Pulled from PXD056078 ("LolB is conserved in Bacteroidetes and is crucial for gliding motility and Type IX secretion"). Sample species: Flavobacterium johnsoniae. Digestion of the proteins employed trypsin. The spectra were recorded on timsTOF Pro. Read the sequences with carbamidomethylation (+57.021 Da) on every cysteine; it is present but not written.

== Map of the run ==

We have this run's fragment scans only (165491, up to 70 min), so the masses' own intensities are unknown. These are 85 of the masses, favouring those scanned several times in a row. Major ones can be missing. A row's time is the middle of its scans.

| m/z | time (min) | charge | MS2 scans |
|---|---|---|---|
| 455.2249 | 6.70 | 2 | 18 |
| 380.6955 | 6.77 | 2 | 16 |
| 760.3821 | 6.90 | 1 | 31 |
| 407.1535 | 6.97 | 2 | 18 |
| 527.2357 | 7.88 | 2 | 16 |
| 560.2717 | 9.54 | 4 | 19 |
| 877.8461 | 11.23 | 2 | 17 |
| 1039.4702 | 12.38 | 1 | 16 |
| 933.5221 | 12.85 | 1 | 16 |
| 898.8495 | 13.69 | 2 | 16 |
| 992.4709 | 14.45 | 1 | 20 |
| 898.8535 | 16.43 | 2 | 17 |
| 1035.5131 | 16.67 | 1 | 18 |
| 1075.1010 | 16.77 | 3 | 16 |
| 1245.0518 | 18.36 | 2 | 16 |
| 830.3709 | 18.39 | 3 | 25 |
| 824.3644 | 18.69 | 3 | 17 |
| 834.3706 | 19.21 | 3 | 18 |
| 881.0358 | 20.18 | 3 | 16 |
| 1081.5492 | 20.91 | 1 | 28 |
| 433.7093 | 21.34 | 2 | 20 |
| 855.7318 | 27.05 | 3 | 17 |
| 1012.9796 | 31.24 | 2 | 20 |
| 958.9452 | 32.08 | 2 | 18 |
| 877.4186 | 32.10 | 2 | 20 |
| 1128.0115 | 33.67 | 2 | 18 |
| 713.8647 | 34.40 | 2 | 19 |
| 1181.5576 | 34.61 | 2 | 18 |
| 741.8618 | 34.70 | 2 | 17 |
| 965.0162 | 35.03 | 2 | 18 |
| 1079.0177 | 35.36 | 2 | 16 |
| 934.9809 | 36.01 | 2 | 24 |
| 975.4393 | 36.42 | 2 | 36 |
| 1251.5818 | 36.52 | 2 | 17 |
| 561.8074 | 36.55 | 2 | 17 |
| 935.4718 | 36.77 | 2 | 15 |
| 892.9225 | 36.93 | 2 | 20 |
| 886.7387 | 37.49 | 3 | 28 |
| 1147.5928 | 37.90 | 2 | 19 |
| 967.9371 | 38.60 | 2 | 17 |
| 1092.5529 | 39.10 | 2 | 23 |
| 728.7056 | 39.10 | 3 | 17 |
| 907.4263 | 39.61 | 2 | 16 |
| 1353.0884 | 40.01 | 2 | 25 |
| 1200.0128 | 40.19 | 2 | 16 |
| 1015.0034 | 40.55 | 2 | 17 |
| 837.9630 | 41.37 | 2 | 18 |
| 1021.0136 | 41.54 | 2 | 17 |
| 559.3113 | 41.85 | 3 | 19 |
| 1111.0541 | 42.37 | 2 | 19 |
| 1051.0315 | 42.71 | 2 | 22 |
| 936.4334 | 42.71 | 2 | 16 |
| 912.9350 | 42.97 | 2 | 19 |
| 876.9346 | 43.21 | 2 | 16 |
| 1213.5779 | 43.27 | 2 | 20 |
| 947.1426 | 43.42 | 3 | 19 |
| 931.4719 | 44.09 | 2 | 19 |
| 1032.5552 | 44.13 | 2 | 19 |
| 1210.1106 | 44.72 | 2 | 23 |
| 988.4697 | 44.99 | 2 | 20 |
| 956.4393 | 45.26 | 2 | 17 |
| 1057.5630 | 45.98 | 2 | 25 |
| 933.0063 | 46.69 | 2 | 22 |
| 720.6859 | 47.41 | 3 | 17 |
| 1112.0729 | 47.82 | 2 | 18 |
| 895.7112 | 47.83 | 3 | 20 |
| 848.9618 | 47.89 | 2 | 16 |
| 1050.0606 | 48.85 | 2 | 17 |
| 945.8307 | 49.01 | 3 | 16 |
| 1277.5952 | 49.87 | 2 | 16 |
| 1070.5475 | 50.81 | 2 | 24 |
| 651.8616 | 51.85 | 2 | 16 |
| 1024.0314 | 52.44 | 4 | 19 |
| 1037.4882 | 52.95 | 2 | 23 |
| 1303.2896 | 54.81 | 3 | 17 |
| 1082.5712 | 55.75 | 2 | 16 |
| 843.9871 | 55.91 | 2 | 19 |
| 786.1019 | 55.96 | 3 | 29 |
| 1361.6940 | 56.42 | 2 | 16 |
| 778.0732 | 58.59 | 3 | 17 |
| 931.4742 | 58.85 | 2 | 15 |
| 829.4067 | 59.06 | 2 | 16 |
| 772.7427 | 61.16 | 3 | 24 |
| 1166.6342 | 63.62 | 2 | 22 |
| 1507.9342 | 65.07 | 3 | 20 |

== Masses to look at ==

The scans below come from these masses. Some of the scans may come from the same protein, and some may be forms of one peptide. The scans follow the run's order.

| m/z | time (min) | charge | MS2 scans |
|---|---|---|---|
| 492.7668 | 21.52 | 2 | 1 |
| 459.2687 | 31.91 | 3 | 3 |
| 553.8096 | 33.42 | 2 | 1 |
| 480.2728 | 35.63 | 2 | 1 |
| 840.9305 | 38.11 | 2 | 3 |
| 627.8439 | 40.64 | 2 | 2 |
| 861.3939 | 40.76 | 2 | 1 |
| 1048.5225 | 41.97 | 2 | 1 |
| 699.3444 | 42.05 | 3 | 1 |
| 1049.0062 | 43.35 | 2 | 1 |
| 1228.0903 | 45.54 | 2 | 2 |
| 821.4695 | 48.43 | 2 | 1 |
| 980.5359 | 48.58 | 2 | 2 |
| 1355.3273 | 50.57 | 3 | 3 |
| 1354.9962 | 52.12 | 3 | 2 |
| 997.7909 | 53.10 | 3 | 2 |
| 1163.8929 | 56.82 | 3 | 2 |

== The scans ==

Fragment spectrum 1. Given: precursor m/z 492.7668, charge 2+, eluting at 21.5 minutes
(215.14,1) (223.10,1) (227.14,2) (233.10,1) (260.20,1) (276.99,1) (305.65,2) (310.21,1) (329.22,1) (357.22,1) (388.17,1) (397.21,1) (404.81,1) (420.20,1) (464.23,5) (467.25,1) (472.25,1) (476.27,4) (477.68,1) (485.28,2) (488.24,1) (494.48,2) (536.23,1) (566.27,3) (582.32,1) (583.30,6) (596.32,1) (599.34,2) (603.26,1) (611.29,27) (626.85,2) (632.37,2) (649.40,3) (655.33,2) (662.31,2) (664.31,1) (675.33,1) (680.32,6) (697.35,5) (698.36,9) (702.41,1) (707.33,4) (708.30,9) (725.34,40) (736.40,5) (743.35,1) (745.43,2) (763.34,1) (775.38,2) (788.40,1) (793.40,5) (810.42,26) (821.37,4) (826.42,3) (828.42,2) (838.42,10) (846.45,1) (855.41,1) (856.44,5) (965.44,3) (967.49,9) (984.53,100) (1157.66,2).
Top candidate: RSYGFNIK
Probability: 95%
Competing matches: nothing close
From: TonB-linked outer membrane protein, SusC/RagA family (SAMN05444388_10231, A0A1M5IDF3)
Explained peaks:
(215.14,1)(n/a) (223.10,1)(n/a) (227.14,2)(n/a) (233.10,1)(n/a) (260.20,1)(y_2) (276.99,1)(n/a) (305.65,2)(n/a) (310.21,1)(n/a) (329.22,1)(n/a) (357.22,1)(y_3-NH3) (388.17,1)(n/a) (397.21,1)(n/a) (404.81,1)(n/a) (420.20,1)(n/a) (464.23,5)(b_4) (467.25,1)(n/a) (472.25,1)(n/a) (476.27,4)(n/a) (477.68,1)(n/a) (485.28,2)(n/a) (488.24,1)(n/a) (494.48,2)(n/a) (536.23,1)(n/a) (566.27,3)(n/a) (582.32,1)(n/a) (583.30,6)(a_5) (596.32,1)(n/a) (599.34,2)(n/a) (603.26,1)(n/a) (611.29,27)(b_5) (626.85,2)(n/a) (632.37,2)(n/a) (649.40,3)(n/a) (655.33,2)(n/a) (662.31,2)(n/a) (664.31,1)(n/a) (675.33,1)(n/a) (680.32,6)(n/a) (697.35,5)(n/a) (698.36,9)(n/a) (702.41,1)(n/a) (707.33,4)(b_6-H2O) (708.30,9)(b_6-NH3) (725.34,40)(b_6) (736.40,5)(n/a) (743.35,1)(n/a) (745.43,2)(n/a) (763.34,1)(n/a) (775.38,2)(n/a) (788.40,1)(n/a) (793.40,5)(n/a) (810.42,26)(y_7-H2O) (821.37,4)(n/a) (826.42,3)(n/a) (828.42,2)(y_7) (838.42,10)(b_7) (846.45,1)(n/a) (855.41,1)(n/a) (856.44,5)(n/a) (965.44,3)(n/a) (967.49,9)(n/a) (984.53,100)(p) (1157.66,2)(n/a).

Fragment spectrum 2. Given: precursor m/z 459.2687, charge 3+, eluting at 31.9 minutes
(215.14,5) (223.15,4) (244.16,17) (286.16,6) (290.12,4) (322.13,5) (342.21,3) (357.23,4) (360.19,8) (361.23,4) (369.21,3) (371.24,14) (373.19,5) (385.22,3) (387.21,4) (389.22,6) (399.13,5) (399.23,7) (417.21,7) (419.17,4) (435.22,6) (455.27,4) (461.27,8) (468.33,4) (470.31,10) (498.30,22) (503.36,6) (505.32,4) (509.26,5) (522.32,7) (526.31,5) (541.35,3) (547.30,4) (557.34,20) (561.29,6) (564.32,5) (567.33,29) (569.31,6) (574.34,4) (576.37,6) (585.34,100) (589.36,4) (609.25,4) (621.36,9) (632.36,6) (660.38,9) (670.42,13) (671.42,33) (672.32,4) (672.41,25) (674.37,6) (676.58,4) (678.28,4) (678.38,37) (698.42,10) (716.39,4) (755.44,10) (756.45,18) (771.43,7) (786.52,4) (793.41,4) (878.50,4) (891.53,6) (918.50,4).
Top candidate: LREVSLGYTIPK
Probability: 99%
Competing matches: nothing close
From: TonB-linked outer membrane protein, SusC/RagA family (SAMN05444388_10231, A0A1M5IDF3)
Explained peaks:
(215.14,5)(internal TI) (223.15,4)(n/a) (244.16,17)(y_2) (286.16,6)(n/a) (290.12,4)(n/a) (322.13,5)(n/a) (342.21,3)(n/a) (357.23,4)(n/a) (360.19,8)(n/a) (361.23,4)(n/a) (369.21,3)(b_7-H2O++) (371.24,14)(a_3) (373.19,5)(n/a) (385.22,3)(internal REV) (387.21,4)(n/a) (389.22,6)(n/a) (399.13,5)(n/a) (399.23,7)(b_3) (417.21,7)(n/a) (419.17,4)(n/a) (435.22,6)(n/a) (455.27,4)(n/a) (461.27,8)(n/a) (468.33,4)(n/a) (470.31,10)(a_4) (498.30,22)(b_4) (503.36,6)(n/a) (505.32,4)(n/a) (509.26,5)(n/a) (522.32,7)(n/a) (526.31,5)(n/a) (541.35,3)(n/a) (547.30,4)(n/a) (557.34,20)(a_5) (561.29,6)(n/a) (564.32,5)(n/a) (567.33,29)(b_5-H2O) (569.31,6)(n/a) (574.34,4)(n/a) (576.37,6)(n/a) (585.34,100)(b_5) (589.36,4)(n/a) (609.25,4)(n/a) (621.36,9)(y_5) (632.36,6)(n/a) (660.38,9)(y_6-H2O) (670.42,13)(n/a) (671.42,33)(n/a) (672.32,4)(n/a) (672.41,25)(n/a) (674.37,6)(n/a) (676.58,4)(n/a) (678.28,4)(n/a) (678.38,37)(y_6) (698.42,10)(b_6) (716.39,4)(n/a) (755.44,10)(b_7) (756.45,18)(n/a) (771.43,7)(n/a) (786.52,4)(n/a) (793.41,4)(n/a) (878.50,4)(y_8) (891.53,6)(n/a) (918.50,4)(b_8).

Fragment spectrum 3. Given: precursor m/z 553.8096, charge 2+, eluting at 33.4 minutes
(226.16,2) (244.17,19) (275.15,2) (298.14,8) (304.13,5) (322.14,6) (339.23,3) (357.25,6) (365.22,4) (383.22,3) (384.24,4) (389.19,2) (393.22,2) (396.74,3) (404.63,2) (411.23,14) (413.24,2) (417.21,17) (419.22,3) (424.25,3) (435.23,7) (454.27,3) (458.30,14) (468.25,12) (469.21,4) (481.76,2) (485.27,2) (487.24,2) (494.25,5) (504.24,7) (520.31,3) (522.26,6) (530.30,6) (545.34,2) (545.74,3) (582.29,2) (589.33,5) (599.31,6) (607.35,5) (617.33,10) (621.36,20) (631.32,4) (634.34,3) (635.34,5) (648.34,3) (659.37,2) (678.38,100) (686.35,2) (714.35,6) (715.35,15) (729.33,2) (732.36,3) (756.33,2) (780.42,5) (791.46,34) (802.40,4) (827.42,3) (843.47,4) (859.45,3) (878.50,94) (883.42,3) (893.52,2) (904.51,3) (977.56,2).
Compared with scan 2, the neutral mass is about 269.18 Da lighter. The peaks in common include scan 2's y_2, y_5, y_6 and y_8.
Top candidate: EVSLGYTIPK
Probability: 99%
Competing matches: nothing close
From: TonB-linked outer membrane protein, SusC/RagA family (SAMN05444388_10231, A0A1M5IDF3)
Explained peaks:
(226.16,2)(y_2-H2O) (244.17,19)(y_2) (275.15,2)(n/a) (298.14,8)(b_3-H2O) (304.13,5)(n/a) (322.14,6)(n/a) (339.23,3)(n/a) (357.25,6)(y_3) (365.22,4)(n/a) (383.22,3)(n/a) (384.24,4)(n/a) (389.19,2)(n/a) (393.22,2)(n/a) (396.74,3)(n/a) (404.63,2)(n/a) (411.23,14)(b_4-H2O) (413.24,2)(n/a) (417.21,17)(n/a) (419.22,3)(n/a) (424.25,3)(n/a) (435.23,7)(n/a) (454.27,3)(n/a) (458.30,14)(y_4) (468.25,12)(b_5-H2O) (469.21,4)(n/a) (481.76,2)(n/a) (485.27,2)(n/a) (487.24,2)(n/a) (494.25,5)(n/a) (504.24,7)(n/a) (520.31,3)(n/a) (522.26,6)(n/a) (530.30,6)(n/a) (545.34,2)(n/a) (545.74,3)(n/a) (582.29,2)(n/a) (589.33,5)(n/a) (599.31,6)(n/a) (607.35,5)(n/a) (617.33,10)(n/a) (621.36,20)(y_5) (631.32,4)(b_6-H2O) (634.34,3)(n/a) (635.34,5)(n/a) (648.34,3)(n/a) (659.37,2)(n/a) (678.38,100)(y_6) (686.35,2)(n/a) (714.35,6)(n/a) (715.35,15)(n/a) (729.33,2)(n/a) (732.36,3)(b_7-H2O) (756.33,2)(n/a) (780.42,5)(n/a) (791.46,34)(y_7) (802.40,4)(n/a) (827.42,3)(n/a) (843.47,4)(n/a) (859.45,3)(n/a) (878.50,94)(y_8) (883.42,3)(n/a) (893.52,2)(n/a) (904.51,3)(n/a) (977.56,2)(y_9).

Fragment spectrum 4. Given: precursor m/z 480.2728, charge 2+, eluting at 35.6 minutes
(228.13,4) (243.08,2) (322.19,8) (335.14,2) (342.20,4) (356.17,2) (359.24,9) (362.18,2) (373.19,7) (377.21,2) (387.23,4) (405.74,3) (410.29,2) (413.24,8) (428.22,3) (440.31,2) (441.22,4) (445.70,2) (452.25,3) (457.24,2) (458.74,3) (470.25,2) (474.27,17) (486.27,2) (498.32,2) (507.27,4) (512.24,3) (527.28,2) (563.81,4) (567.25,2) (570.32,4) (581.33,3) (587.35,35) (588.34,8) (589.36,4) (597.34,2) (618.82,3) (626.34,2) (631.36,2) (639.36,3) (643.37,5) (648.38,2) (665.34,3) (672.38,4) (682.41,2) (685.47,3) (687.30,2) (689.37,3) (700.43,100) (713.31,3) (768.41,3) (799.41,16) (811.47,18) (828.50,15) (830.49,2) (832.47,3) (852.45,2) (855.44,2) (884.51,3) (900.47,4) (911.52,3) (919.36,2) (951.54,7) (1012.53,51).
Top candidate: MQIIDAIR
Probability: 99%
Competing matches: nothing close
From: LysR family transcriptional regulator, hydrogen peroxide-inducible genes activator (SAMN05444388_102323, A0A1M5J0J2)
Explained peaks:
(228.13,4)(n/a) (243.08,2)(b_2-NH3) (322.19,8)(n/a) (335.14,2)(n/a) (342.20,4)(y_6-NH3++) (356.17,2)(b_3-NH3) (359.24,9)(y_3) (362.18,2)(n/a) (373.19,7)(b_3) (377.21,2)(n/a) (387.23,4)(n/a) (405.74,3)(y_7-H2O++) (410.29,2)(n/a) (413.24,8)(n/a) (428.22,3)(n/a) (440.31,2)(n/a) (441.22,4)(n/a) (445.70,2)(n/a) (452.25,3)(n/a) (457.24,2)(y_4-NH3) (458.74,3)(n/a) (470.25,2)(n/a) (474.27,17)(y_4) (486.27,2)(b_4) (498.32,2)(n/a) (507.27,4)(n/a) (512.24,3)(n/a) (527.28,2)(n/a) (563.81,4)(n/a) (567.25,2)(n/a) (570.32,4)(y_5-NH3) (581.33,3)(n/a) (587.35,35)(y_5) (588.34,8)(n/a) (589.36,4)(n/a) (597.34,2)(n/a) (618.82,3)(n/a) (626.34,2)(n/a) (631.36,2)(n/a) (639.36,3)(n/a) (643.37,5)(n/a) (648.38,2)(n/a) (665.34,3)(n/a) (672.38,4)(n/a) (682.41,2)(y_6-H2O) (685.47,3)(n/a) (687.30,2)(n/a) (689.37,3)(n/a) (700.43,100)(y_6) (713.31,3)(n/a) (768.41,3)(b_7-NH3) (799.41,16)(n/a) (811.47,18)(y_7-NH3) (828.50,15)(y_7) (830.49,2)(n/a) (832.47,3)(n/a) (852.45,2)(n/a) (855.44,2)(n/a) (884.51,3)(n/a) (900.47,4)(n/a) (911.52,3)(n/a) (919.36,2)(n/a) (951.54,7)(n/a) (1012.53,51)(n/a).

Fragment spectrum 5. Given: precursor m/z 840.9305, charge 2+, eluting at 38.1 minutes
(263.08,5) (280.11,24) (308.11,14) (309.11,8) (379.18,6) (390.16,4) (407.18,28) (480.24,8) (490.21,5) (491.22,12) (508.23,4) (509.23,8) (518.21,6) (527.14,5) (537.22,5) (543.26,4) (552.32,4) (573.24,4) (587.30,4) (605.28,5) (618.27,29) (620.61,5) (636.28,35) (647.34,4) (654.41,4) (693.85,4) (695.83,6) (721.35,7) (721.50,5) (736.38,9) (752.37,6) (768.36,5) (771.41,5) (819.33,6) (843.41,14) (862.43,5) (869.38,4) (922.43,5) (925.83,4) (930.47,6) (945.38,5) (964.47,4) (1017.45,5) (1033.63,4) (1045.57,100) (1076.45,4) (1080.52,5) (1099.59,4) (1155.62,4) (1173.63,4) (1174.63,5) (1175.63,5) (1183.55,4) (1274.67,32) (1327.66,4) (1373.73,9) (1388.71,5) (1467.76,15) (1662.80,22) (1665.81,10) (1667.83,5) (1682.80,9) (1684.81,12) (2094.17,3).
Top candidate: CFVTQPTLSMQIQK
Probability: 90%
Competing matches: nothing close
From: LysR family transcriptional regulator, hydrogen peroxide-inducible genes activator (SAMN05444388_102323, A0A1M5J0J2)
Explained peaks:
(263.08,5)(n/a) (280.11,24)(a_2) (308.11,14)(b_2) (309.11,8)(n/a) (379.18,6)(a_3) (390.16,4)(n/a) (407.18,28)(b_3) (480.24,8)(n/a) (490.21,5)(b_4-H2O) (491.22,12)(n/a) (508.23,4)(b_4) (509.23,8)(n/a) (518.21,6)(n/a) (527.14,5)(n/a) (537.22,5)(n/a) (543.26,4)(n/a) (552.32,4)(n/a) (573.24,4)(n/a) (587.30,4)(n/a) (605.28,5)(n/a) (618.27,29)(b_5-H2O) (620.61,5)(n/a) (636.28,35)(b_5) (647.34,4)(n/a) (654.41,4)(n/a) (693.85,4)(n/a) (695.83,6)(n/a) (721.35,7)(n/a) (721.50,5)(n/a) (736.38,9)(n/a) (752.37,6)(n/a) (768.36,5)(n/a) (771.41,5)(n/a) (819.33,6)(n/a) (843.41,14)(n/a) (862.43,5)(n/a) (869.38,4)(n/a) (922.43,5)(n/a) (925.83,4)(n/a) (930.47,6)(n/a) (945.38,5)(n/a) (964.47,4)(n/a) (1017.45,5)(n/a) (1033.63,4)(n/a) (1045.57,100)(y_9) (1076.45,4)(n/a) (1080.52,5)(n/a) (1099.59,4)(n/a) (1155.62,4)(y_10-H2O) (1173.63,4)(y_10) (1174.63,5)(y_10 isotope) (1175.63,5)(y_10 2nd isotope) (1183.55,4)(n/a) (1274.67,32)(y_11) (1327.66,4)(n/a) (1373.73,9)(y_12) (1388.71,5)(n/a) (1467.76,15)(n/a) (1662.80,22)(n/a) (1665.81,10)(n/a) (1667.83,5)(n/a) (1682.80,9)(n/a) (1684.81,12)(n/a) (2094.17,3)(n/a).

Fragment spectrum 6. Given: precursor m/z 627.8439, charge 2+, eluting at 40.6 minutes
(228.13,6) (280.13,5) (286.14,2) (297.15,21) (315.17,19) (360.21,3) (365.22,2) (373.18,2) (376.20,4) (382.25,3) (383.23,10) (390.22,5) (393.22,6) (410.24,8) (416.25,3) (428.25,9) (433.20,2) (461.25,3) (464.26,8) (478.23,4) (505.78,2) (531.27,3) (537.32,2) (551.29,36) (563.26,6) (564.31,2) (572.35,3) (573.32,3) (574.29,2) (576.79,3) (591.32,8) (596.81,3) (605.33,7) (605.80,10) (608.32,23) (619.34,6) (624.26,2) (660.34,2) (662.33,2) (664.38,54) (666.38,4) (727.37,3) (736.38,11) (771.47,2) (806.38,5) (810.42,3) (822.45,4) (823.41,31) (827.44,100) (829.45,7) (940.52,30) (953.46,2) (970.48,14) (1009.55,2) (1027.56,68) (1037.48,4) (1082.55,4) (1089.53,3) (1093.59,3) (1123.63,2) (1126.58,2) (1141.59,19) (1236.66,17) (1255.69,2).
Top candidate: INSIYISAFAR
Probability: 99%
Competing matches: nothing close
From: TonB-linked outer membrane protein, SusC/RagA family (SAMN05444388_10231, A0A1M5IDF3)
Explained peaks:
(228.13,6)(b_2) (280.13,5)(n/a) (286.14,2)(n/a) (297.15,21)(b_3-H2O) (315.17,19)(b_3) (360.21,3)(n/a) (365.22,2)(n/a) (373.18,2)(n/a) (376.20,4)(y_3-NH3) (382.25,3)(n/a) (383.23,10)(n/a) (390.22,5)(n/a) (393.22,6)(y_3) (410.24,8)(b_4-H2O) (416.25,3)(n/a) (428.25,9)(b_4) (433.20,2)(n/a) (461.25,3)(n/a) (464.26,8)(y_4) (478.23,4)(n/a) (505.78,2)(n/a) (531.27,3)(n/a) (537.32,2)(n/a) (551.29,36)(y_5) (563.26,6)(n/a) (564.31,2)(n/a) (572.35,3)(n/a) (573.32,3)(n/a) (574.29,2)(b_5-NH3) (576.79,3)(n/a) (591.32,8)(b_5) (596.81,3)(n/a) (605.33,7)(n/a) (605.80,10)(n/a) (608.32,23)(n/a) (619.34,6)(p-NH3++) (624.26,2)(n/a) (660.34,2)(n/a) (662.33,2)(n/a) (664.38,54)(y_6) (666.38,4)(n/a) (727.37,3)(n/a) (736.38,11)(n/a) (771.47,2)(n/a) (806.38,5)(n/a) (810.42,3)(y_7-NH3) (822.45,4)(n/a) (823.41,31)(n/a) (827.44,100)(y_7) (829.45,7)(n/a) (940.52,30)(y_8) (953.46,2)(n/a) (970.48,14)(n/a) (1009.55,2)(b_9) (1027.56,68)(y_9) (1037.48,4)(n/a) (1082.55,4)(n/a) (1089.53,3)(n/a) (1093.59,3)(n/a) (1123.63,2)(n/a) (1126.58,2)(n/a) (1141.59,19)(y_10) (1236.66,17)(n/a) (1255.69,2)(n/a).

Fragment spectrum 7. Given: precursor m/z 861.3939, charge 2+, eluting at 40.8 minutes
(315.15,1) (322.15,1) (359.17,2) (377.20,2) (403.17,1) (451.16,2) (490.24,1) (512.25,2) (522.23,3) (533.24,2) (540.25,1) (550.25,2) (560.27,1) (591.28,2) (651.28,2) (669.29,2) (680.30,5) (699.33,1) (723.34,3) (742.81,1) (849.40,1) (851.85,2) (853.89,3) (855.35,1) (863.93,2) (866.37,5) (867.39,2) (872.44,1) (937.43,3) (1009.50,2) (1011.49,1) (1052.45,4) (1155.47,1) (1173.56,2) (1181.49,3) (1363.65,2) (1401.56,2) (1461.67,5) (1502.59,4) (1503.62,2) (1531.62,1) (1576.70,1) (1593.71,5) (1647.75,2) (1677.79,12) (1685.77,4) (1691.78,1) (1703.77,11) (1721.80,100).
Top candidate: FGMDVYSMTNSVAATK
Probability: 60%
Competing matches: nothing close
From: TonB-linked outer membrane protein, SusC/RagA family (SAMN05444388_10231, A0A1M5IDF3), if the peptide is right
Explained peaks:
(315.15,1)(n/a) (322.15,1)(n/a) (359.17,2)(n/a) (377.20,2)(n/a) (403.17,1)(n/a) (451.16,2)(b_4) (490.24,1)(n/a) (512.25,2)(n/a) (522.23,3)(n/a) (533.24,2)(n/a) (540.25,1)(n/a) (550.25,2)(n/a) (560.27,1)(n/a) (591.28,2)(n/a) (651.28,2)(n/a) (669.29,2)(n/a) (680.30,5)(n/a) (699.33,1)(n/a) (723.34,3)(n/a) (742.81,1)(n/a) (849.40,1)(n/a) (851.85,2)(n/a) (853.89,3)(n/a) (855.35,1)(n/a) (863.93,2)(n/a) (866.37,5)(n/a) (867.39,2)(n/a) (872.44,1)(n/a) (937.43,3)(n/a) (1009.50,2)(y_10) (1011.49,1)(n/a) (1052.45,4)(n/a) (1155.47,1)(n/a) (1173.56,2)(n/a) (1181.49,3)(n/a) (1363.65,2)(n/a) (1401.56,2)(n/a) (1461.67,5)(n/a) (1502.59,4)(n/a) (1503.62,2)(n/a) (1531.62,1)(n/a) (1576.70,1)(n/a) (1593.71,5)(n/a) (1647.75,2)(n/a) (1677.79,12)(n/a) (1685.77,4)(n/a) (1691.78,1)(n/a) (1703.77,11)(n/a) (1721.80,100)(n/a).
Probable second peptide in the scan: AFTGYEDAWEDNFR (2+), giving 540.25 is b_5, 680.30 is y_5, 855.35 is b_8, 1052.45 is y_8, 1181.49 is y_9

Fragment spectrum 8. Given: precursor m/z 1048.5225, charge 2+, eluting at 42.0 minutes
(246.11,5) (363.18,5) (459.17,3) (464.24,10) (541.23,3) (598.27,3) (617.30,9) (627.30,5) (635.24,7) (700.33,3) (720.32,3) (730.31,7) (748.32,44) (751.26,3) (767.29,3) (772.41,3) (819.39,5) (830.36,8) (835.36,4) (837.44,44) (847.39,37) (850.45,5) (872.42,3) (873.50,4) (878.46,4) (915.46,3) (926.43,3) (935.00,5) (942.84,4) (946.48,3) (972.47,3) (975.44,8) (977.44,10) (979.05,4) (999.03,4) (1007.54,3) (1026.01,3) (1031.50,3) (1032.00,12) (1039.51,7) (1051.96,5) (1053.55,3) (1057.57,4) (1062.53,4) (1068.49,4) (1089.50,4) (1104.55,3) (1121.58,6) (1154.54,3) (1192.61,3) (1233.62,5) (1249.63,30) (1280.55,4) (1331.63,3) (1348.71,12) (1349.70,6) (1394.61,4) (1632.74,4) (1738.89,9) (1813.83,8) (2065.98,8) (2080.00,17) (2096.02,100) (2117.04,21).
Top candidate: TESGEMIVGANGLPLYTDTK
Probability: 90%
Competing matches: nothing close
From: TonB-linked outer membrane protein, SusC/RagA family (SAMN05444388_10231, A0A1M5IDF3)
Explained peaks:
(246.11,5)(n/a) (363.18,5)(n/a) (459.17,3)(n/a) (464.24,10)(y_4) (541.23,3)(n/a) (598.27,3)(n/a) (617.30,9)(n/a) (627.30,5)(y_5) (635.24,7)(b_6) (700.33,3)(n/a) (720.32,3)(a_7) (730.31,7)(b_7-H2O) (748.32,44)(b_7) (751.26,3)(n/a) (767.29,3)(n/a) (772.41,3)(n/a) (819.39,5)(a_8) (830.36,8)(n/a) (835.36,4)(n/a) (837.44,44)(y_7) (847.39,37)(b_8) (850.45,5)(n/a) (872.42,3)(n/a) (873.50,4)(n/a) (878.46,4)(n/a) (915.46,3)(n/a) (926.43,3)(n/a) (935.00,5)(n/a) (942.84,4)(n/a) (946.48,3)(n/a) (972.47,3)(n/a) (975.44,8)(b_10) (977.44,10)(n/a) (979.05,4)(n/a) (999.03,4)(n/a) (1007.54,3)(y_9) (1026.01,3)(n/a) (1031.50,3)(n/a) (1032.00,12)(n/a) (1039.51,7)(p-H2O++) (1051.96,5)(n/a) (1053.55,3)(n/a) (1057.57,4)(n/a) (1062.53,4)(n/a) (1068.49,4)(n/a) (1089.50,4)(b_11) (1104.55,3)(y_10-NH3) (1121.58,6)(y_10) (1154.54,3)(n/a) (1192.61,3)(y_11) (1233.62,5)(n/a) (1249.63,30)(y_12) (1280.55,4)(n/a) (1331.63,3)(n/a) (1348.71,12)(y_13) (1349.70,6)(n/a) (1394.61,4)(n/a) (1632.74,4)(n/a) (1738.89,9)(n/a) (1813.83,8)(n/a) (2065.98,8)(n/a) (2080.00,17)(n/a) (2096.02,100)(p) (2117.04,21)(n/a).

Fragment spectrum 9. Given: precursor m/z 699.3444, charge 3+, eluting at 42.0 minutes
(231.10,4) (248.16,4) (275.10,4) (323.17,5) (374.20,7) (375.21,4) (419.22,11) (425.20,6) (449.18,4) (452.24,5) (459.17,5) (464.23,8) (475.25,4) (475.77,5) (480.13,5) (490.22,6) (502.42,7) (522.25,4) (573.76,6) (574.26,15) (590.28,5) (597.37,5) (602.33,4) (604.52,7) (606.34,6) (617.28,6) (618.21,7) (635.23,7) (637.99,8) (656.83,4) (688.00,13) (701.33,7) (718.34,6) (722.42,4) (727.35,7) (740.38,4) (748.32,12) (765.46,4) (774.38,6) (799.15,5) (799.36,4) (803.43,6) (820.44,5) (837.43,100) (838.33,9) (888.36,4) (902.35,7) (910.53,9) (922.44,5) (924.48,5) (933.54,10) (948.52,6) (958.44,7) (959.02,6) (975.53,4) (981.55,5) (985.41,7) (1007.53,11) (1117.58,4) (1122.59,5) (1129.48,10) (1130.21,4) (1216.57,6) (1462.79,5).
The same neutral mass as scan 8, at another charge and at about the same time. Recurring here: that scan's b_6, b_7, y_7 and y_9.
Top candidate: TESGEMIVGANGLPLYTDTK
Probability: 90%
Competing matches: nothing close
From: TonB-linked outer membrane protein, SusC/RagA family (SAMN05444388_10231, A0A1M5IDF3)
Explained peaks:
(231.10,4)(b_2) (248.16,4)(y_2) (275.10,4)(n/a) (323.17,5)(n/a) (374.20,7)(n/a) (375.21,4)(n/a) (419.22,11)(y_7++) (425.20,6)(n/a) (449.18,4)(n/a) (452.24,5)(n/a) (459.17,5)(n/a) (464.23,8)(n/a) (475.25,4)(n/a) (475.77,5)(y_8++) (480.13,5)(n/a) (490.22,6)(n/a) (502.42,7)(n/a) (522.25,4)(n/a) (573.76,6)(n/a) (574.26,15)(n/a) (590.28,5)(internal PLYTD) (597.37,5)(n/a) (602.33,4)(n/a) (604.52,7)(n/a) (606.34,6)(n/a) (617.28,6)(n/a) (618.21,7)(n/a) (635.23,7)(b_6) (637.99,8)(n/a) (656.83,4)(n/a) (688.00,13)(n/a) (701.33,7)(n/a) (718.34,6)(n/a) (722.42,4)(n/a) (727.35,7)(n/a) (740.38,4)(y_6) (748.32,12)(b_7) (765.46,4)(n/a) (774.38,6)(n/a) (799.15,5)(n/a) (799.36,4)(n/a) (803.43,6)(n/a) (820.44,5)(n/a) (837.43,100)(y_7) (838.33,9)(n/a) (888.36,4)(n/a) (902.35,7)(n/a) (910.53,9)(n/a) (922.44,5)(n/a) (924.48,5)(y_18-H2O++) (933.54,10)(n/a) (948.52,6)(n/a) (958.44,7)(n/a) (959.02,6)(n/a) (975.53,4)(n/a) (981.55,5)(n/a) (985.41,7)(n/a) (1007.53,11)(y_9) (1117.58,4)(n/a) (1122.59,5)(n/a) (1129.48,10)(b_12-NH3) (1130.21,4)(n/a) (1216.57,6)(n/a) (1462.79,5)(n/a).

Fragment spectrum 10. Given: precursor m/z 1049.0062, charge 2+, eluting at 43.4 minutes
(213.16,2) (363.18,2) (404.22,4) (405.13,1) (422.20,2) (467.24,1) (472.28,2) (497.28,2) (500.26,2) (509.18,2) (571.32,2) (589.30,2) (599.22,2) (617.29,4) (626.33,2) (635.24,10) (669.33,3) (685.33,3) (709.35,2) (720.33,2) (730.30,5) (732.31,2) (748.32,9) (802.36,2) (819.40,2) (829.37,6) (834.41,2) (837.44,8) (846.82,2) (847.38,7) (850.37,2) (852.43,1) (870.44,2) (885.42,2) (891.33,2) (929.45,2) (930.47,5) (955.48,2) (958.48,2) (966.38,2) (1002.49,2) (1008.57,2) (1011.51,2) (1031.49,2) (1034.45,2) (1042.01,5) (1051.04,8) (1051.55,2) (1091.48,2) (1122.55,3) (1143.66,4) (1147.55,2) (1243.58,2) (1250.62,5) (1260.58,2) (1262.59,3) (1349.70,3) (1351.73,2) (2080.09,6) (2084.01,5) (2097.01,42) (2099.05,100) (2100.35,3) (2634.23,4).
Against scan 8, the neutral mass is about 0.97 Da heavier. Shared peaks include that scan's b_6, b_7, b_8 and y_7. Moved by the same mass: scan 8's y_10 to 1122.55, y_12 to 1250.62, y_13 to 1349.70.
Top candidate: TESGEMIVGAN[+0.9840]GLPLYTDTK
Probability: 50%
Competing matches: nothing close
From: TonB-linked outer membrane protein, SusC/RagA family (SAMN05444388_10231, A0A1M5IDF3), if the peptide is right
Explained peaks:
(213.16,2)(n/a) (363.18,2)(y_3) (404.22,4)(n/a) (405.13,1)(n/a) (422.20,2)(n/a) (467.24,1)(n/a) (472.28,2)(n/a) (497.28,2)(n/a) (500.26,2)(n/a) (509.18,2)(n/a) (571.32,2)(n/a) (589.30,2)(n/a) (599.22,2)(n/a) (617.29,4)(n/a) (626.33,2)(n/a) (635.24,10)(b_6) (669.33,3)(n/a) (685.33,3)(n/a) (709.35,2)(n/a) (720.33,2)(a_7) (730.30,5)(b_7-H2O) (732.31,2)(n/a) (748.32,9)(b_7) (802.36,2)(n/a) (819.40,2)(n/a) (829.37,6)(b_8-H2O) (834.41,2)(n/a) (837.44,8)(y_7) (846.82,2)(n/a) (847.38,7)(b_8) (850.37,2)(n/a) (852.43,1)(n/a) (870.44,2)(n/a) (885.42,2)(n/a) (891.33,2)(n/a) (929.45,2)(n/a) (930.47,5)(n/a) (955.48,2)(n/a) (958.48,2)(n/a) (966.38,2)(n/a) (1002.49,2)(n/a) (1008.57,2)(n/a) (1011.51,2)(n/a) (1031.49,2)(n/a) (1034.45,2)(n/a) (1042.01,5)(n/a) (1051.04,8)(n/a) (1051.55,2)(n/a) (1091.48,2)(n/a) (1122.55,3)(y_10) (1143.66,4)(n/a) (1147.55,2)(n/a) (1243.58,2)(n/a) (1250.62,5)(y_12) (1260.58,2)(b_13) (1262.59,3)(n/a) (1349.70,3)(y_13) (1351.73,2)(n/a) (2080.09,6)(n/a) (2084.01,5)(n/a) (2097.01,42)(p) (2099.05,100)(n/a) (2100.35,3)(n/a) (2634.23,4)(n/a).

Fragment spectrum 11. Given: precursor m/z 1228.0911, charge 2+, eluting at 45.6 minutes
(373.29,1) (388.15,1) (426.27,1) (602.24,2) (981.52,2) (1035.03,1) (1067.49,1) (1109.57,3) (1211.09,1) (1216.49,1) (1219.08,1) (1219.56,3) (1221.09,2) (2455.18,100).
Top candidate: NGTDVDQNNFQIQSGSFETLIK
Probability: 60%
Competing matches: nothing close
From: LysR family transcriptional regulator, hydrogen peroxide-inducible genes activator (SAMN05444388_102323, A0A1M5J0J2), if the peptide is right
Explained peaks:
(373.29,1)(y_3) (388.15,1)(b_4) (426.27,1)(n/a) (602.24,2)(b_6) (981.52,2)(y_9) (1035.03,1)(n/a) (1067.49,1)(n/a) (1109.57,3)(n/a) (1211.09,1)(n/a) (1216.49,1)(b_11-NH3) (1219.08,1)(p-H2O++) (1219.56,3)(n/a) (1221.09,2)(n/a) (2455.18,100)(p).

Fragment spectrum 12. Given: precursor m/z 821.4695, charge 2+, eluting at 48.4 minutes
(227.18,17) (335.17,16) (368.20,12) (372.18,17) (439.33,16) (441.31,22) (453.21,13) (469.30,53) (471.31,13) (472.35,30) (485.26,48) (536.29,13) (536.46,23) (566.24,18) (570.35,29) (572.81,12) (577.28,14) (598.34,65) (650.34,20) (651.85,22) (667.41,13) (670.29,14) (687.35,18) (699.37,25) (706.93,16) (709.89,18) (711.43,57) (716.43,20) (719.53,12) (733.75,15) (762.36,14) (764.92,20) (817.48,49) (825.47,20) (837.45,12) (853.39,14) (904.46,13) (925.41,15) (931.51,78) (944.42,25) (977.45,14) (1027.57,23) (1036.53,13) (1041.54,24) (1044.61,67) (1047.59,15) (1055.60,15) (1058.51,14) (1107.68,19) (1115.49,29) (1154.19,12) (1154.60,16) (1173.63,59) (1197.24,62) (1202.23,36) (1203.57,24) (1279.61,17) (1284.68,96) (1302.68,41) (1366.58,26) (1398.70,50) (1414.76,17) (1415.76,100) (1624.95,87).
Top candidate: LLIEELNTDEIIVK
Probability: 99%
Competing matches: nothing close
From: LysR family transcriptional regulator, hydrogen peroxide-inducible genes activator (SAMN05444388_102323, A0A1M5J0J2)
Explained peaks:
(227.18,17)(b_2) (335.17,16)(n/a) (368.20,12)(n/a) (372.18,17)(n/a) (439.33,16)(n/a) (441.31,22)(a_4) (453.21,13)(n/a) (469.30,53)(b_4) (471.31,13)(n/a) (472.35,30)(y_4) (485.26,48)(internal LIEE) (536.29,13)(n/a) (536.46,23)(n/a) (566.24,18)(n/a) (570.35,29)(a_5) (572.81,12)(n/a) (577.28,14)(n/a) (598.34,65)(b_5) (650.34,20)(n/a) (651.85,22)(y_11++) (667.41,13)(n/a) (670.29,14)(n/a) (687.35,18)(n/a) (699.37,25)(y_12-H2O++) (706.93,16)(n/a) (709.89,18)(n/a) (711.43,57)(b_6) (716.43,20)(y_6) (719.53,12)(n/a) (733.75,15)(n/a) (762.36,14)(n/a) (764.92,20)(y_13++) (817.48,49)(y_7) (825.47,20)(b_7) (837.45,12)(n/a) (853.39,14)(n/a) (904.46,13)(n/a) (925.41,15)(n/a) (931.51,78)(y_8) (944.42,25)(n/a) (977.45,14)(n/a) (1027.57,23)(y_9-NH3) (1036.53,13)(n/a) (1041.54,24)(b_9) (1044.61,67)(y_9) (1047.59,15)(n/a) (1055.60,15)(n/a) (1058.51,14)(n/a) (1107.68,19)(n/a) (1115.49,29)(n/a) (1154.19,12)(n/a) (1154.60,16)(n/a) (1173.63,59)(y_10) (1197.24,62)(n/a) (1202.23,36)(n/a) (1203.57,24)(n/a) (1279.61,17)(n/a) (1284.68,96)(y_11-H2O) (1302.68,41)(y_11) (1366.58,26)(n/a) (1398.70,50)(n/a) (1414.76,17)(n/a) (1415.76,100)(y_12) (1624.95,87)(n/a).

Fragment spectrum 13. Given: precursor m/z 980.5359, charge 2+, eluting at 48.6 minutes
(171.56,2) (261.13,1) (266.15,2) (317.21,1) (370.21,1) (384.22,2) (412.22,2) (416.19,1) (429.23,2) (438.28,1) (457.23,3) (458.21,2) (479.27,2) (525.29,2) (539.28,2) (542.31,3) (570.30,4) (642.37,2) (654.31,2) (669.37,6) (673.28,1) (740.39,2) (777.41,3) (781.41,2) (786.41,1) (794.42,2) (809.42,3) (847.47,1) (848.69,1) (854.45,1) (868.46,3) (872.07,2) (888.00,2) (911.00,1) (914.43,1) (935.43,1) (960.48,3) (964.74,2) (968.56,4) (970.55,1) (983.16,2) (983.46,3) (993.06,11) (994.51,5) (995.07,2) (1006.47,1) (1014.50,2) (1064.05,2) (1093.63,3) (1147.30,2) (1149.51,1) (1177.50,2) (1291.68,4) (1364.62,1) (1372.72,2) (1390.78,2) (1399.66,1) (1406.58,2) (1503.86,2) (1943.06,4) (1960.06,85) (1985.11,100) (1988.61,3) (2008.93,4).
Top candidate: WAGAAIVAQVGGQYGTIIGK
Probability: 90%
Competing matches: nothing close
From: TonB-linked outer membrane protein, SusC/RagA family (SAMN05444388_10231, A0A1M5IDF3)
Explained peaks:
(171.56,2)(n/a) (261.13,1)(n/a) (266.15,2)(n/a) (317.21,1)(y_3) (370.21,1)(n/a) (384.22,2)(n/a) (412.22,2)(n/a) (416.19,1)(n/a) (429.23,2)(n/a) (438.28,1)(n/a) (457.23,3)(b_5) (458.21,2)(n/a) (479.27,2)(n/a) (525.29,2)(n/a) (539.28,2)(n/a) (542.31,3)(a_6) (570.30,4)(b_6) (642.37,2)(n/a) (654.31,2)(n/a) (669.37,6)(b_7) (673.28,1)(n/a) (740.39,2)(n/a) (777.41,3)(n/a) (781.41,2)(n/a) (786.41,1)(n/a) (794.42,2)(n/a) (809.42,3)(n/a) (847.47,1)(n/a) (848.69,1)(n/a) (854.45,1)(n/a) (868.46,3)(b_9) (872.07,2)(n/a) (888.00,2)(n/a) (911.00,1)(n/a) (914.43,1)(n/a) (935.43,1)(n/a) (960.48,3)(n/a) (964.74,2)(n/a) (968.56,4)(n/a) (970.55,1)(n/a) (983.16,2)(n/a) (983.46,3)(n/a) (993.06,11)(n/a) (994.51,5)(n/a) (995.07,2)(n/a) (1006.47,1)(n/a) (1014.50,2)(n/a) (1064.05,2)(n/a) (1093.63,3)(n/a) (1147.30,2)(n/a) (1149.51,1)(n/a) (1177.50,2)(n/a) (1291.68,4)(y_13) (1364.62,1)(n/a) (1372.72,2)(b_14) (1390.78,2)(y_14) (1399.66,1)(n/a) (1406.58,2)(n/a) (1503.86,2)(y_15) (1943.06,4)(n/a) (1960.06,85)(p) (1985.11,100)(n/a) (1988.61,3)(n/a) (2008.93,4)(n/a).

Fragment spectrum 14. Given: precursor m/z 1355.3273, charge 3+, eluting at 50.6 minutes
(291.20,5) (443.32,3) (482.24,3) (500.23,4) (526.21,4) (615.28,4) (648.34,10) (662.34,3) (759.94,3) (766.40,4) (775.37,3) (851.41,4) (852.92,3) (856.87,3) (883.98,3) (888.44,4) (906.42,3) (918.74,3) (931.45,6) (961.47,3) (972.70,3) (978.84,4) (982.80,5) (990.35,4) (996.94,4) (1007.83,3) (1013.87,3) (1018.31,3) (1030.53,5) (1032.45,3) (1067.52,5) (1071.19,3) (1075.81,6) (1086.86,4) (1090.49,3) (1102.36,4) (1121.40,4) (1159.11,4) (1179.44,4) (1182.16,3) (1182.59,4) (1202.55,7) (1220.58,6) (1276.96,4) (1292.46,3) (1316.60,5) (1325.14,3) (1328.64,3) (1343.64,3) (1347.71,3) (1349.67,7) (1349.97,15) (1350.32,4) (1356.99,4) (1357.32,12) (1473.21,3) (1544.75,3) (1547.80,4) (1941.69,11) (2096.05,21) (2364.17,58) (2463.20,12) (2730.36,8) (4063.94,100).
Top candidate: AQAAASDPNFNIQSWVPTAGYVAN[+0.9840]GVVNTGTAQNPNYVR
Probability: 70%
Competing matches: AQAAASDPNFNIQSWVPTAGYVANGVVN[+0.9840]TGTAQNPNYVR, 15%
Same sequence; the site is what is uncertain.
From: TonB-linked outer membrane protein, SusC/RagA family (SAMN05444388_10231, A0A1M5IDF3)
Explained peaks, taking the likeliest candidate:
(291.20,5)(n/a) (443.32,3)(n/a) (482.24,3)(b_6-H2O) (500.23,4)(n/a) (526.21,4)(n/a) (615.28,4)(b_7) (648.34,10)(y_5) (662.34,3)(n/a) (759.94,3)(n/a) (766.40,4)(n/a) (775.37,3)(n/a) (851.41,4)(n/a) (852.92,3)(y_16++) (856.87,3)(n/a) (883.98,3)(n/a) (888.44,4)(y_17++) (906.42,3)(n/a) (918.74,3)(n/a) (931.45,6)(n/a) (961.47,3)(y_8) (972.70,3)(n/a) (978.84,4)(n/a) (982.80,5)(n/a) (990.35,4)(n/a) (996.94,4)(n/a) (1007.83,3)(n/a) (1013.87,3)(n/a) (1018.31,3)(n/a) (1030.53,5)(n/a) (1032.45,3)(n/a) (1067.52,5)(n/a) (1071.19,3)(n/a) (1075.81,6)(n/a) (1086.86,4)(n/a) (1090.49,3)(n/a) (1102.36,4)(n/a) (1121.40,4)(n/a) (1159.11,4)(n/a) (1179.44,4)(n/a) (1182.16,3)(n/a) (1182.59,4)(y_23++) (1202.55,7)(n/a) (1220.58,6)(y_11) (1276.96,4)(n/a) (1292.46,3)(n/a) (1316.60,5)(n/a) (1325.14,3)(y_25++) (1328.64,3)(b_13) (1343.64,3)(n/a) (1347.71,3)(n/a) (1349.67,7)(p-NH3+++) (1349.97,15)(n/a) (1350.32,4)(n/a) (1356.99,4)(n/a) (1357.32,12)(n/a) (1473.21,3)(n/a) (1544.75,3)(n/a) (1547.80,4)(n/a) (1941.69,11)(n/a) (2096.05,21)(n/a) (2364.17,58)(y_23) (2463.20,12)(y_24) (2730.36,8)(b_27) (4063.94,100)(p).

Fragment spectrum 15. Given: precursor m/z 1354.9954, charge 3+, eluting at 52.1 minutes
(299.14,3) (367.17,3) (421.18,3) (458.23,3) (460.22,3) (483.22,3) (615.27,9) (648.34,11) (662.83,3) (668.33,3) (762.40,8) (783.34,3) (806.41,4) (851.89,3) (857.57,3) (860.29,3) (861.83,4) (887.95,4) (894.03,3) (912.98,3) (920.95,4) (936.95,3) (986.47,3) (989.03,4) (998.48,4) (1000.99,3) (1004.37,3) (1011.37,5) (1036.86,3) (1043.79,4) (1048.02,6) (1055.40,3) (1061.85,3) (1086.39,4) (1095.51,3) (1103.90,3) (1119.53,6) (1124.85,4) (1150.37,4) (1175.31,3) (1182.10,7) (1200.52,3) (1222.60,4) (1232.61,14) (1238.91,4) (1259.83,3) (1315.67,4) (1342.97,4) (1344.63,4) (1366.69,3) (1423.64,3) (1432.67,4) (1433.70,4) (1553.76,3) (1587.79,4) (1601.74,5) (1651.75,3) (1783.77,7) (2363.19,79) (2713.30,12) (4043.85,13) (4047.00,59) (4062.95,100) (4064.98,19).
Top candidate: AQAAASDPNFNIQSWVPTAGYVANGVVNTGTAQNPNYVR
Probability: 60%
Competing matches: nothing close
From: TonB-linked outer membrane protein, SusC/RagA family (SAMN05444388_10231, A0A1M5IDF3), if the peptide is right
Explained peaks:
(299.14,3)(n/a) (367.17,3)(n/a) (421.18,3)(n/a) (458.23,3)(n/a) (460.22,3)(n/a) (483.22,3)(b_6-NH3) (615.27,9)(b_7) (648.34,11)(y_5) (662.83,3)(n/a) (668.33,3)(n/a) (762.40,8)(y_6) (783.34,3)(n/a) (806.41,4)(n/a) (851.89,3)(n/a) (857.57,3)(n/a) (860.29,3)(n/a) (861.83,4)(n/a) (887.95,4)(y_17++) (894.03,3)(n/a) (912.98,3)(n/a) (920.95,4)(n/a) (936.95,3)(n/a) (986.47,3)(n/a) (989.03,4)(n/a) (998.48,4)(n/a) (1000.99,3)(n/a) (1004.37,3)(n/a) (1011.37,5)(n/a) (1036.86,3)(n/a) (1043.79,4)(n/a) (1048.02,6)(n/a) (1055.40,3)(n/a) (1061.85,3)(n/a) (1086.39,4)(n/a) (1095.51,3)(n/a) (1103.90,3)(n/a) (1119.53,6)(y_10) (1124.85,4)(n/a) (1150.37,4)(n/a) (1175.31,3)(n/a) (1182.10,7)(y_23++) (1200.52,3)(n/a) (1222.60,4)(y_24-H2O++) (1232.61,14)(n/a) (1238.91,4)(n/a) (1259.83,3)(n/a) (1315.67,4)(y_25-H2O++) (1342.97,4)(n/a) (1344.63,4)(n/a) (1366.69,3)(n/a) (1423.64,3)(n/a) (1432.67,4)(n/a) (1433.70,4)(y_13) (1553.76,3)(n/a) (1587.79,4)(n/a) (1601.74,5)(b_15) (1651.75,3)(n/a) (1783.77,7)(n/a) (2363.19,79)(y_23) (2713.30,12)(n/a) (4043.85,13)(n/a) (4047.00,59)(n/a) (4062.95,100)(p) (4064.98,19)(n/a).

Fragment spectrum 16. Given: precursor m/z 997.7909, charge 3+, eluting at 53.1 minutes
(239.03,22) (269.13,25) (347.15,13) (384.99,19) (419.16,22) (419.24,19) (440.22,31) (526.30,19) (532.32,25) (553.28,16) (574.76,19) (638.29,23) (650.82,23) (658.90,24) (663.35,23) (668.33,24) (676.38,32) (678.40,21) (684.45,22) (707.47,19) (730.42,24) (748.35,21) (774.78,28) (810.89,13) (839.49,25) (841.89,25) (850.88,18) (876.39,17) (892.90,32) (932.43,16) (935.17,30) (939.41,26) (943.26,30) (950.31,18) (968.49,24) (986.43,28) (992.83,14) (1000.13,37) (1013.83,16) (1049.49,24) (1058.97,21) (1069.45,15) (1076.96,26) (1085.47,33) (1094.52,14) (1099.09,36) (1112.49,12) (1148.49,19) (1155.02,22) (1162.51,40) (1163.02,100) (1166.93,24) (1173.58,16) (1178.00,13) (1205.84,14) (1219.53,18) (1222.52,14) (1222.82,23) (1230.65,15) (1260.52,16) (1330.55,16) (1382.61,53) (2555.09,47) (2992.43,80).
Top candidate: DLPNIDPESMYTSGNGQGFEYGSLPFR
Probability: 90%
Competing matches: nothing close
From: TonB-linked outer membrane protein, SusC/RagA family (SAMN05444388_10231, A0A1M5IDF3)
Explained peaks:
(239.03,22)(n/a) (269.13,25)(n/a) (347.15,13)(n/a) (384.99,19)(n/a) (419.16,22)(n/a) (419.24,19)(y_3) (440.22,31)(b_4) (526.30,19)(n/a) (532.32,25)(y_4) (553.28,16)(n/a) (574.76,19)(n/a) (638.29,23)(n/a) (650.82,23)(y_11++) (658.90,24)(n/a) (663.35,23)(n/a) (668.33,24)(b_6) (676.38,32)(y_6) (678.40,21)(n/a) (684.45,22)(n/a) (707.47,19)(n/a) (730.42,24)(n/a) (748.35,21)(b_7-NH3) (774.78,28)(n/a) (810.89,13)(n/a) (839.49,25)(n/a) (841.89,25)(n/a) (850.88,18)(n/a) (876.39,17)(n/a) (892.90,32)(n/a) (932.43,16)(n/a) (935.17,30)(n/a) (939.41,26)(n/a) (943.26,30)(n/a) (950.31,18)(n/a) (968.49,24)(y_8) (986.43,28)(n/a) (992.83,14)(n/a) (1000.13,37)(n/a) (1013.83,16)(n/a) (1049.49,24)(y_19++) (1058.97,21)(n/a) (1069.45,15)(n/a) (1076.96,26)(n/a) (1085.47,33)(n/a) (1094.52,14)(n/a) (1099.09,36)(n/a) (1112.49,12)(b_10) (1148.49,19)(n/a) (1155.02,22)(n/a) (1162.51,40)(y_21++) (1163.02,100)(y_21++ isotope) (1166.93,24)(n/a) (1173.58,16)(n/a) (1178.00,13)(n/a) (1205.84,14)(n/a) (1219.53,18)(n/a) (1222.52,14)(n/a) (1222.82,23)(n/a) (1230.65,15)(n/a) (1260.52,16)(n/a) (1330.55,16)(n/a) (1382.61,53)(n/a) (2555.09,47)(b_24-H2O) (2992.43,80)(n/a).

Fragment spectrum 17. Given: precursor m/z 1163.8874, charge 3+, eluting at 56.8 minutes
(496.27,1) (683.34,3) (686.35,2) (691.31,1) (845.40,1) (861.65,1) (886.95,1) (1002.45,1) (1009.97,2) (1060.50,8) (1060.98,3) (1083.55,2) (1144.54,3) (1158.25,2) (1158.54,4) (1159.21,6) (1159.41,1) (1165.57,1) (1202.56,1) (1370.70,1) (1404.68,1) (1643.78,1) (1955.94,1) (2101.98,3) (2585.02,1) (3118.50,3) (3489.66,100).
Top candidate: NEKPVDPQAYWTNVFDNTPAPFIYDASYVK
Probability: 90%
Competing matches: nothing close
From: TonB-linked outer membrane protein, SusC/RagA family (SAMN05444388_10231, A0A1M5IDF3)
Explained peaks:
(496.27,1)(y_4) (683.34,3)(b_6) (686.35,2)(n/a) (691.31,1)(n/a) (845.40,1)(y_7) (861.65,1)(n/a) (886.95,1)(n/a) (1002.45,1)(n/a) (1009.97,2)(b_17++) (1060.50,8)(b_18++) (1060.98,3)(n/a) (1083.55,2)(n/a) (1144.54,3)(b_20++) (1158.25,2)(n/a) (1158.54,4)(n/a) (1159.21,6)(n/a) (1159.41,1)(n/a) (1165.57,1)(y_20-H2O++) (1202.56,1)(n/a) (1370.70,1)(y_12) (1404.68,1)(b_24++) (1643.78,1)(n/a) (1955.94,1)(n/a) (2101.98,3)(b_18-H2O) (2585.02,1)(n/a) (3118.50,3)(y_27) (3489.66,100)(p).

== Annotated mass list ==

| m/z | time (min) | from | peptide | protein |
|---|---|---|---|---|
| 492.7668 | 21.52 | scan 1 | RSYGFNIK | TonB-linked outer membrane protein, SusC/RagA family (A0A1M5IDF3) |
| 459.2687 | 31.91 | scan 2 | LREVSLGYTIPK | TonB-linked outer membrane protein, SusC/RagA family (A0A1M5IDF3) |
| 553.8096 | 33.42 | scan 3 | EVSLGYTIPK | TonB-linked outer membrane protein, SusC/RagA family (A0A1M5IDF3) |
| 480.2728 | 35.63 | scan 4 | MQIIDAIR | LysR family transcriptional regulator, hydrogen peroxide-inducible genes activator (A0A1M5J0J2) |
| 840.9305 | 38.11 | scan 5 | CFVTQPTLSMQIQK | LysR family transcriptional regulator, hydrogen peroxide-inducible genes activator (A0A1M5J0J2) |
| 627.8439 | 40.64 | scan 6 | INSIYISAFAR | TonB-linked outer membrane protein, SusC/RagA family (A0A1M5IDF3) |
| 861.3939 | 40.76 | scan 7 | FGMDVYSMTNSVAATK (uncertain) | TonB-linked outer membrane protein, SusC/RagA family (A0A1M5IDF3), if the peptide is right |
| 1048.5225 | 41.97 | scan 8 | TESGEMIVGANGLPLYTDTK | TonB-linked outer membrane protein, SusC/RagA family (A0A1M5IDF3) |
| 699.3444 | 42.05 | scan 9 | TESGEMIVGANGLPLYTDTK | TonB-linked outer membrane protein, SusC/RagA family (A0A1M5IDF3) |
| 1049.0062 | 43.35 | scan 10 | TESGEMIVGAN[+0.9840]GLPLYTDTK (uncertain) | TonB-linked outer membrane protein, SusC/RagA family (A0A1M5IDF3), if the peptide is right |
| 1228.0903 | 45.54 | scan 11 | NGTDVDQNNFQIQSGSFETLIK (uncertain) | LysR family transcriptional regulator, hydrogen peroxide-inducible genes activator (A0A1M5J0J2), if the peptide is right |
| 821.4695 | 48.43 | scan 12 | LLIEELNTDEIIVK | LysR family transcriptional regulator, hydrogen peroxide-inducible genes activator (A0A1M5J0J2) |
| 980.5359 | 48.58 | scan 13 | WAGAAIVAQVGGQYGTIIGK | TonB-linked outer membrane protein, SusC/RagA family (A0A1M5IDF3) |
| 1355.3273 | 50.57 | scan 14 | AQAAASDPNFNIQSWVPTAGYVAN[+0.9840]GVVNTGTAQNPNYVR (site uncertain) | TonB-linked outer membrane protein, SusC/RagA family (A0A1M5IDF3) |
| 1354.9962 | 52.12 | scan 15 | AQAAASDPNFNIQSWVPTAGYVANGVVNTGTAQNPNYVR (uncertain) | TonB-linked outer membrane protein, SusC/RagA family (A0A1M5IDF3), if the peptide is right |
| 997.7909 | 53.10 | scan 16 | DLPNIDPESMYTSGNGQGFEYGSLPFR | TonB-linked outer membrane protein, SusC/RagA family (A0A1M5IDF3) |
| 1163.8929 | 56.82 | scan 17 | NEKPVDPQAYWTNVFDNTPAPFIYDASYVK | TonB-linked outer membrane protein, SusC/RagA family (A0A1M5IDF3) |

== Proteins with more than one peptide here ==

- Scans 1, 2, 3, 6, 8, 9, 13, 14, 16 and 17: 9 peptides of TonB-linked outer membrane protein, SusC/RagA family (SAMN05444388_10231, A0A1M5IDF3). These scans cover residues 806-825, 830-849, 915-995, 1003-1013 and 1021-1055 of its 1058 residues. Scans 7, 10 and 15 may belong here too.
- Scans 4, 5 and 12: 3 peptides of LysR family transcriptional regulator, hydrogen peroxide-inducible genes activator (SAMN05444388_102323, A0A1M5J0J2). These scans cover residues 25-38, 122-135 and 281-288 of its 313 residues. Scan 11 may belong here too.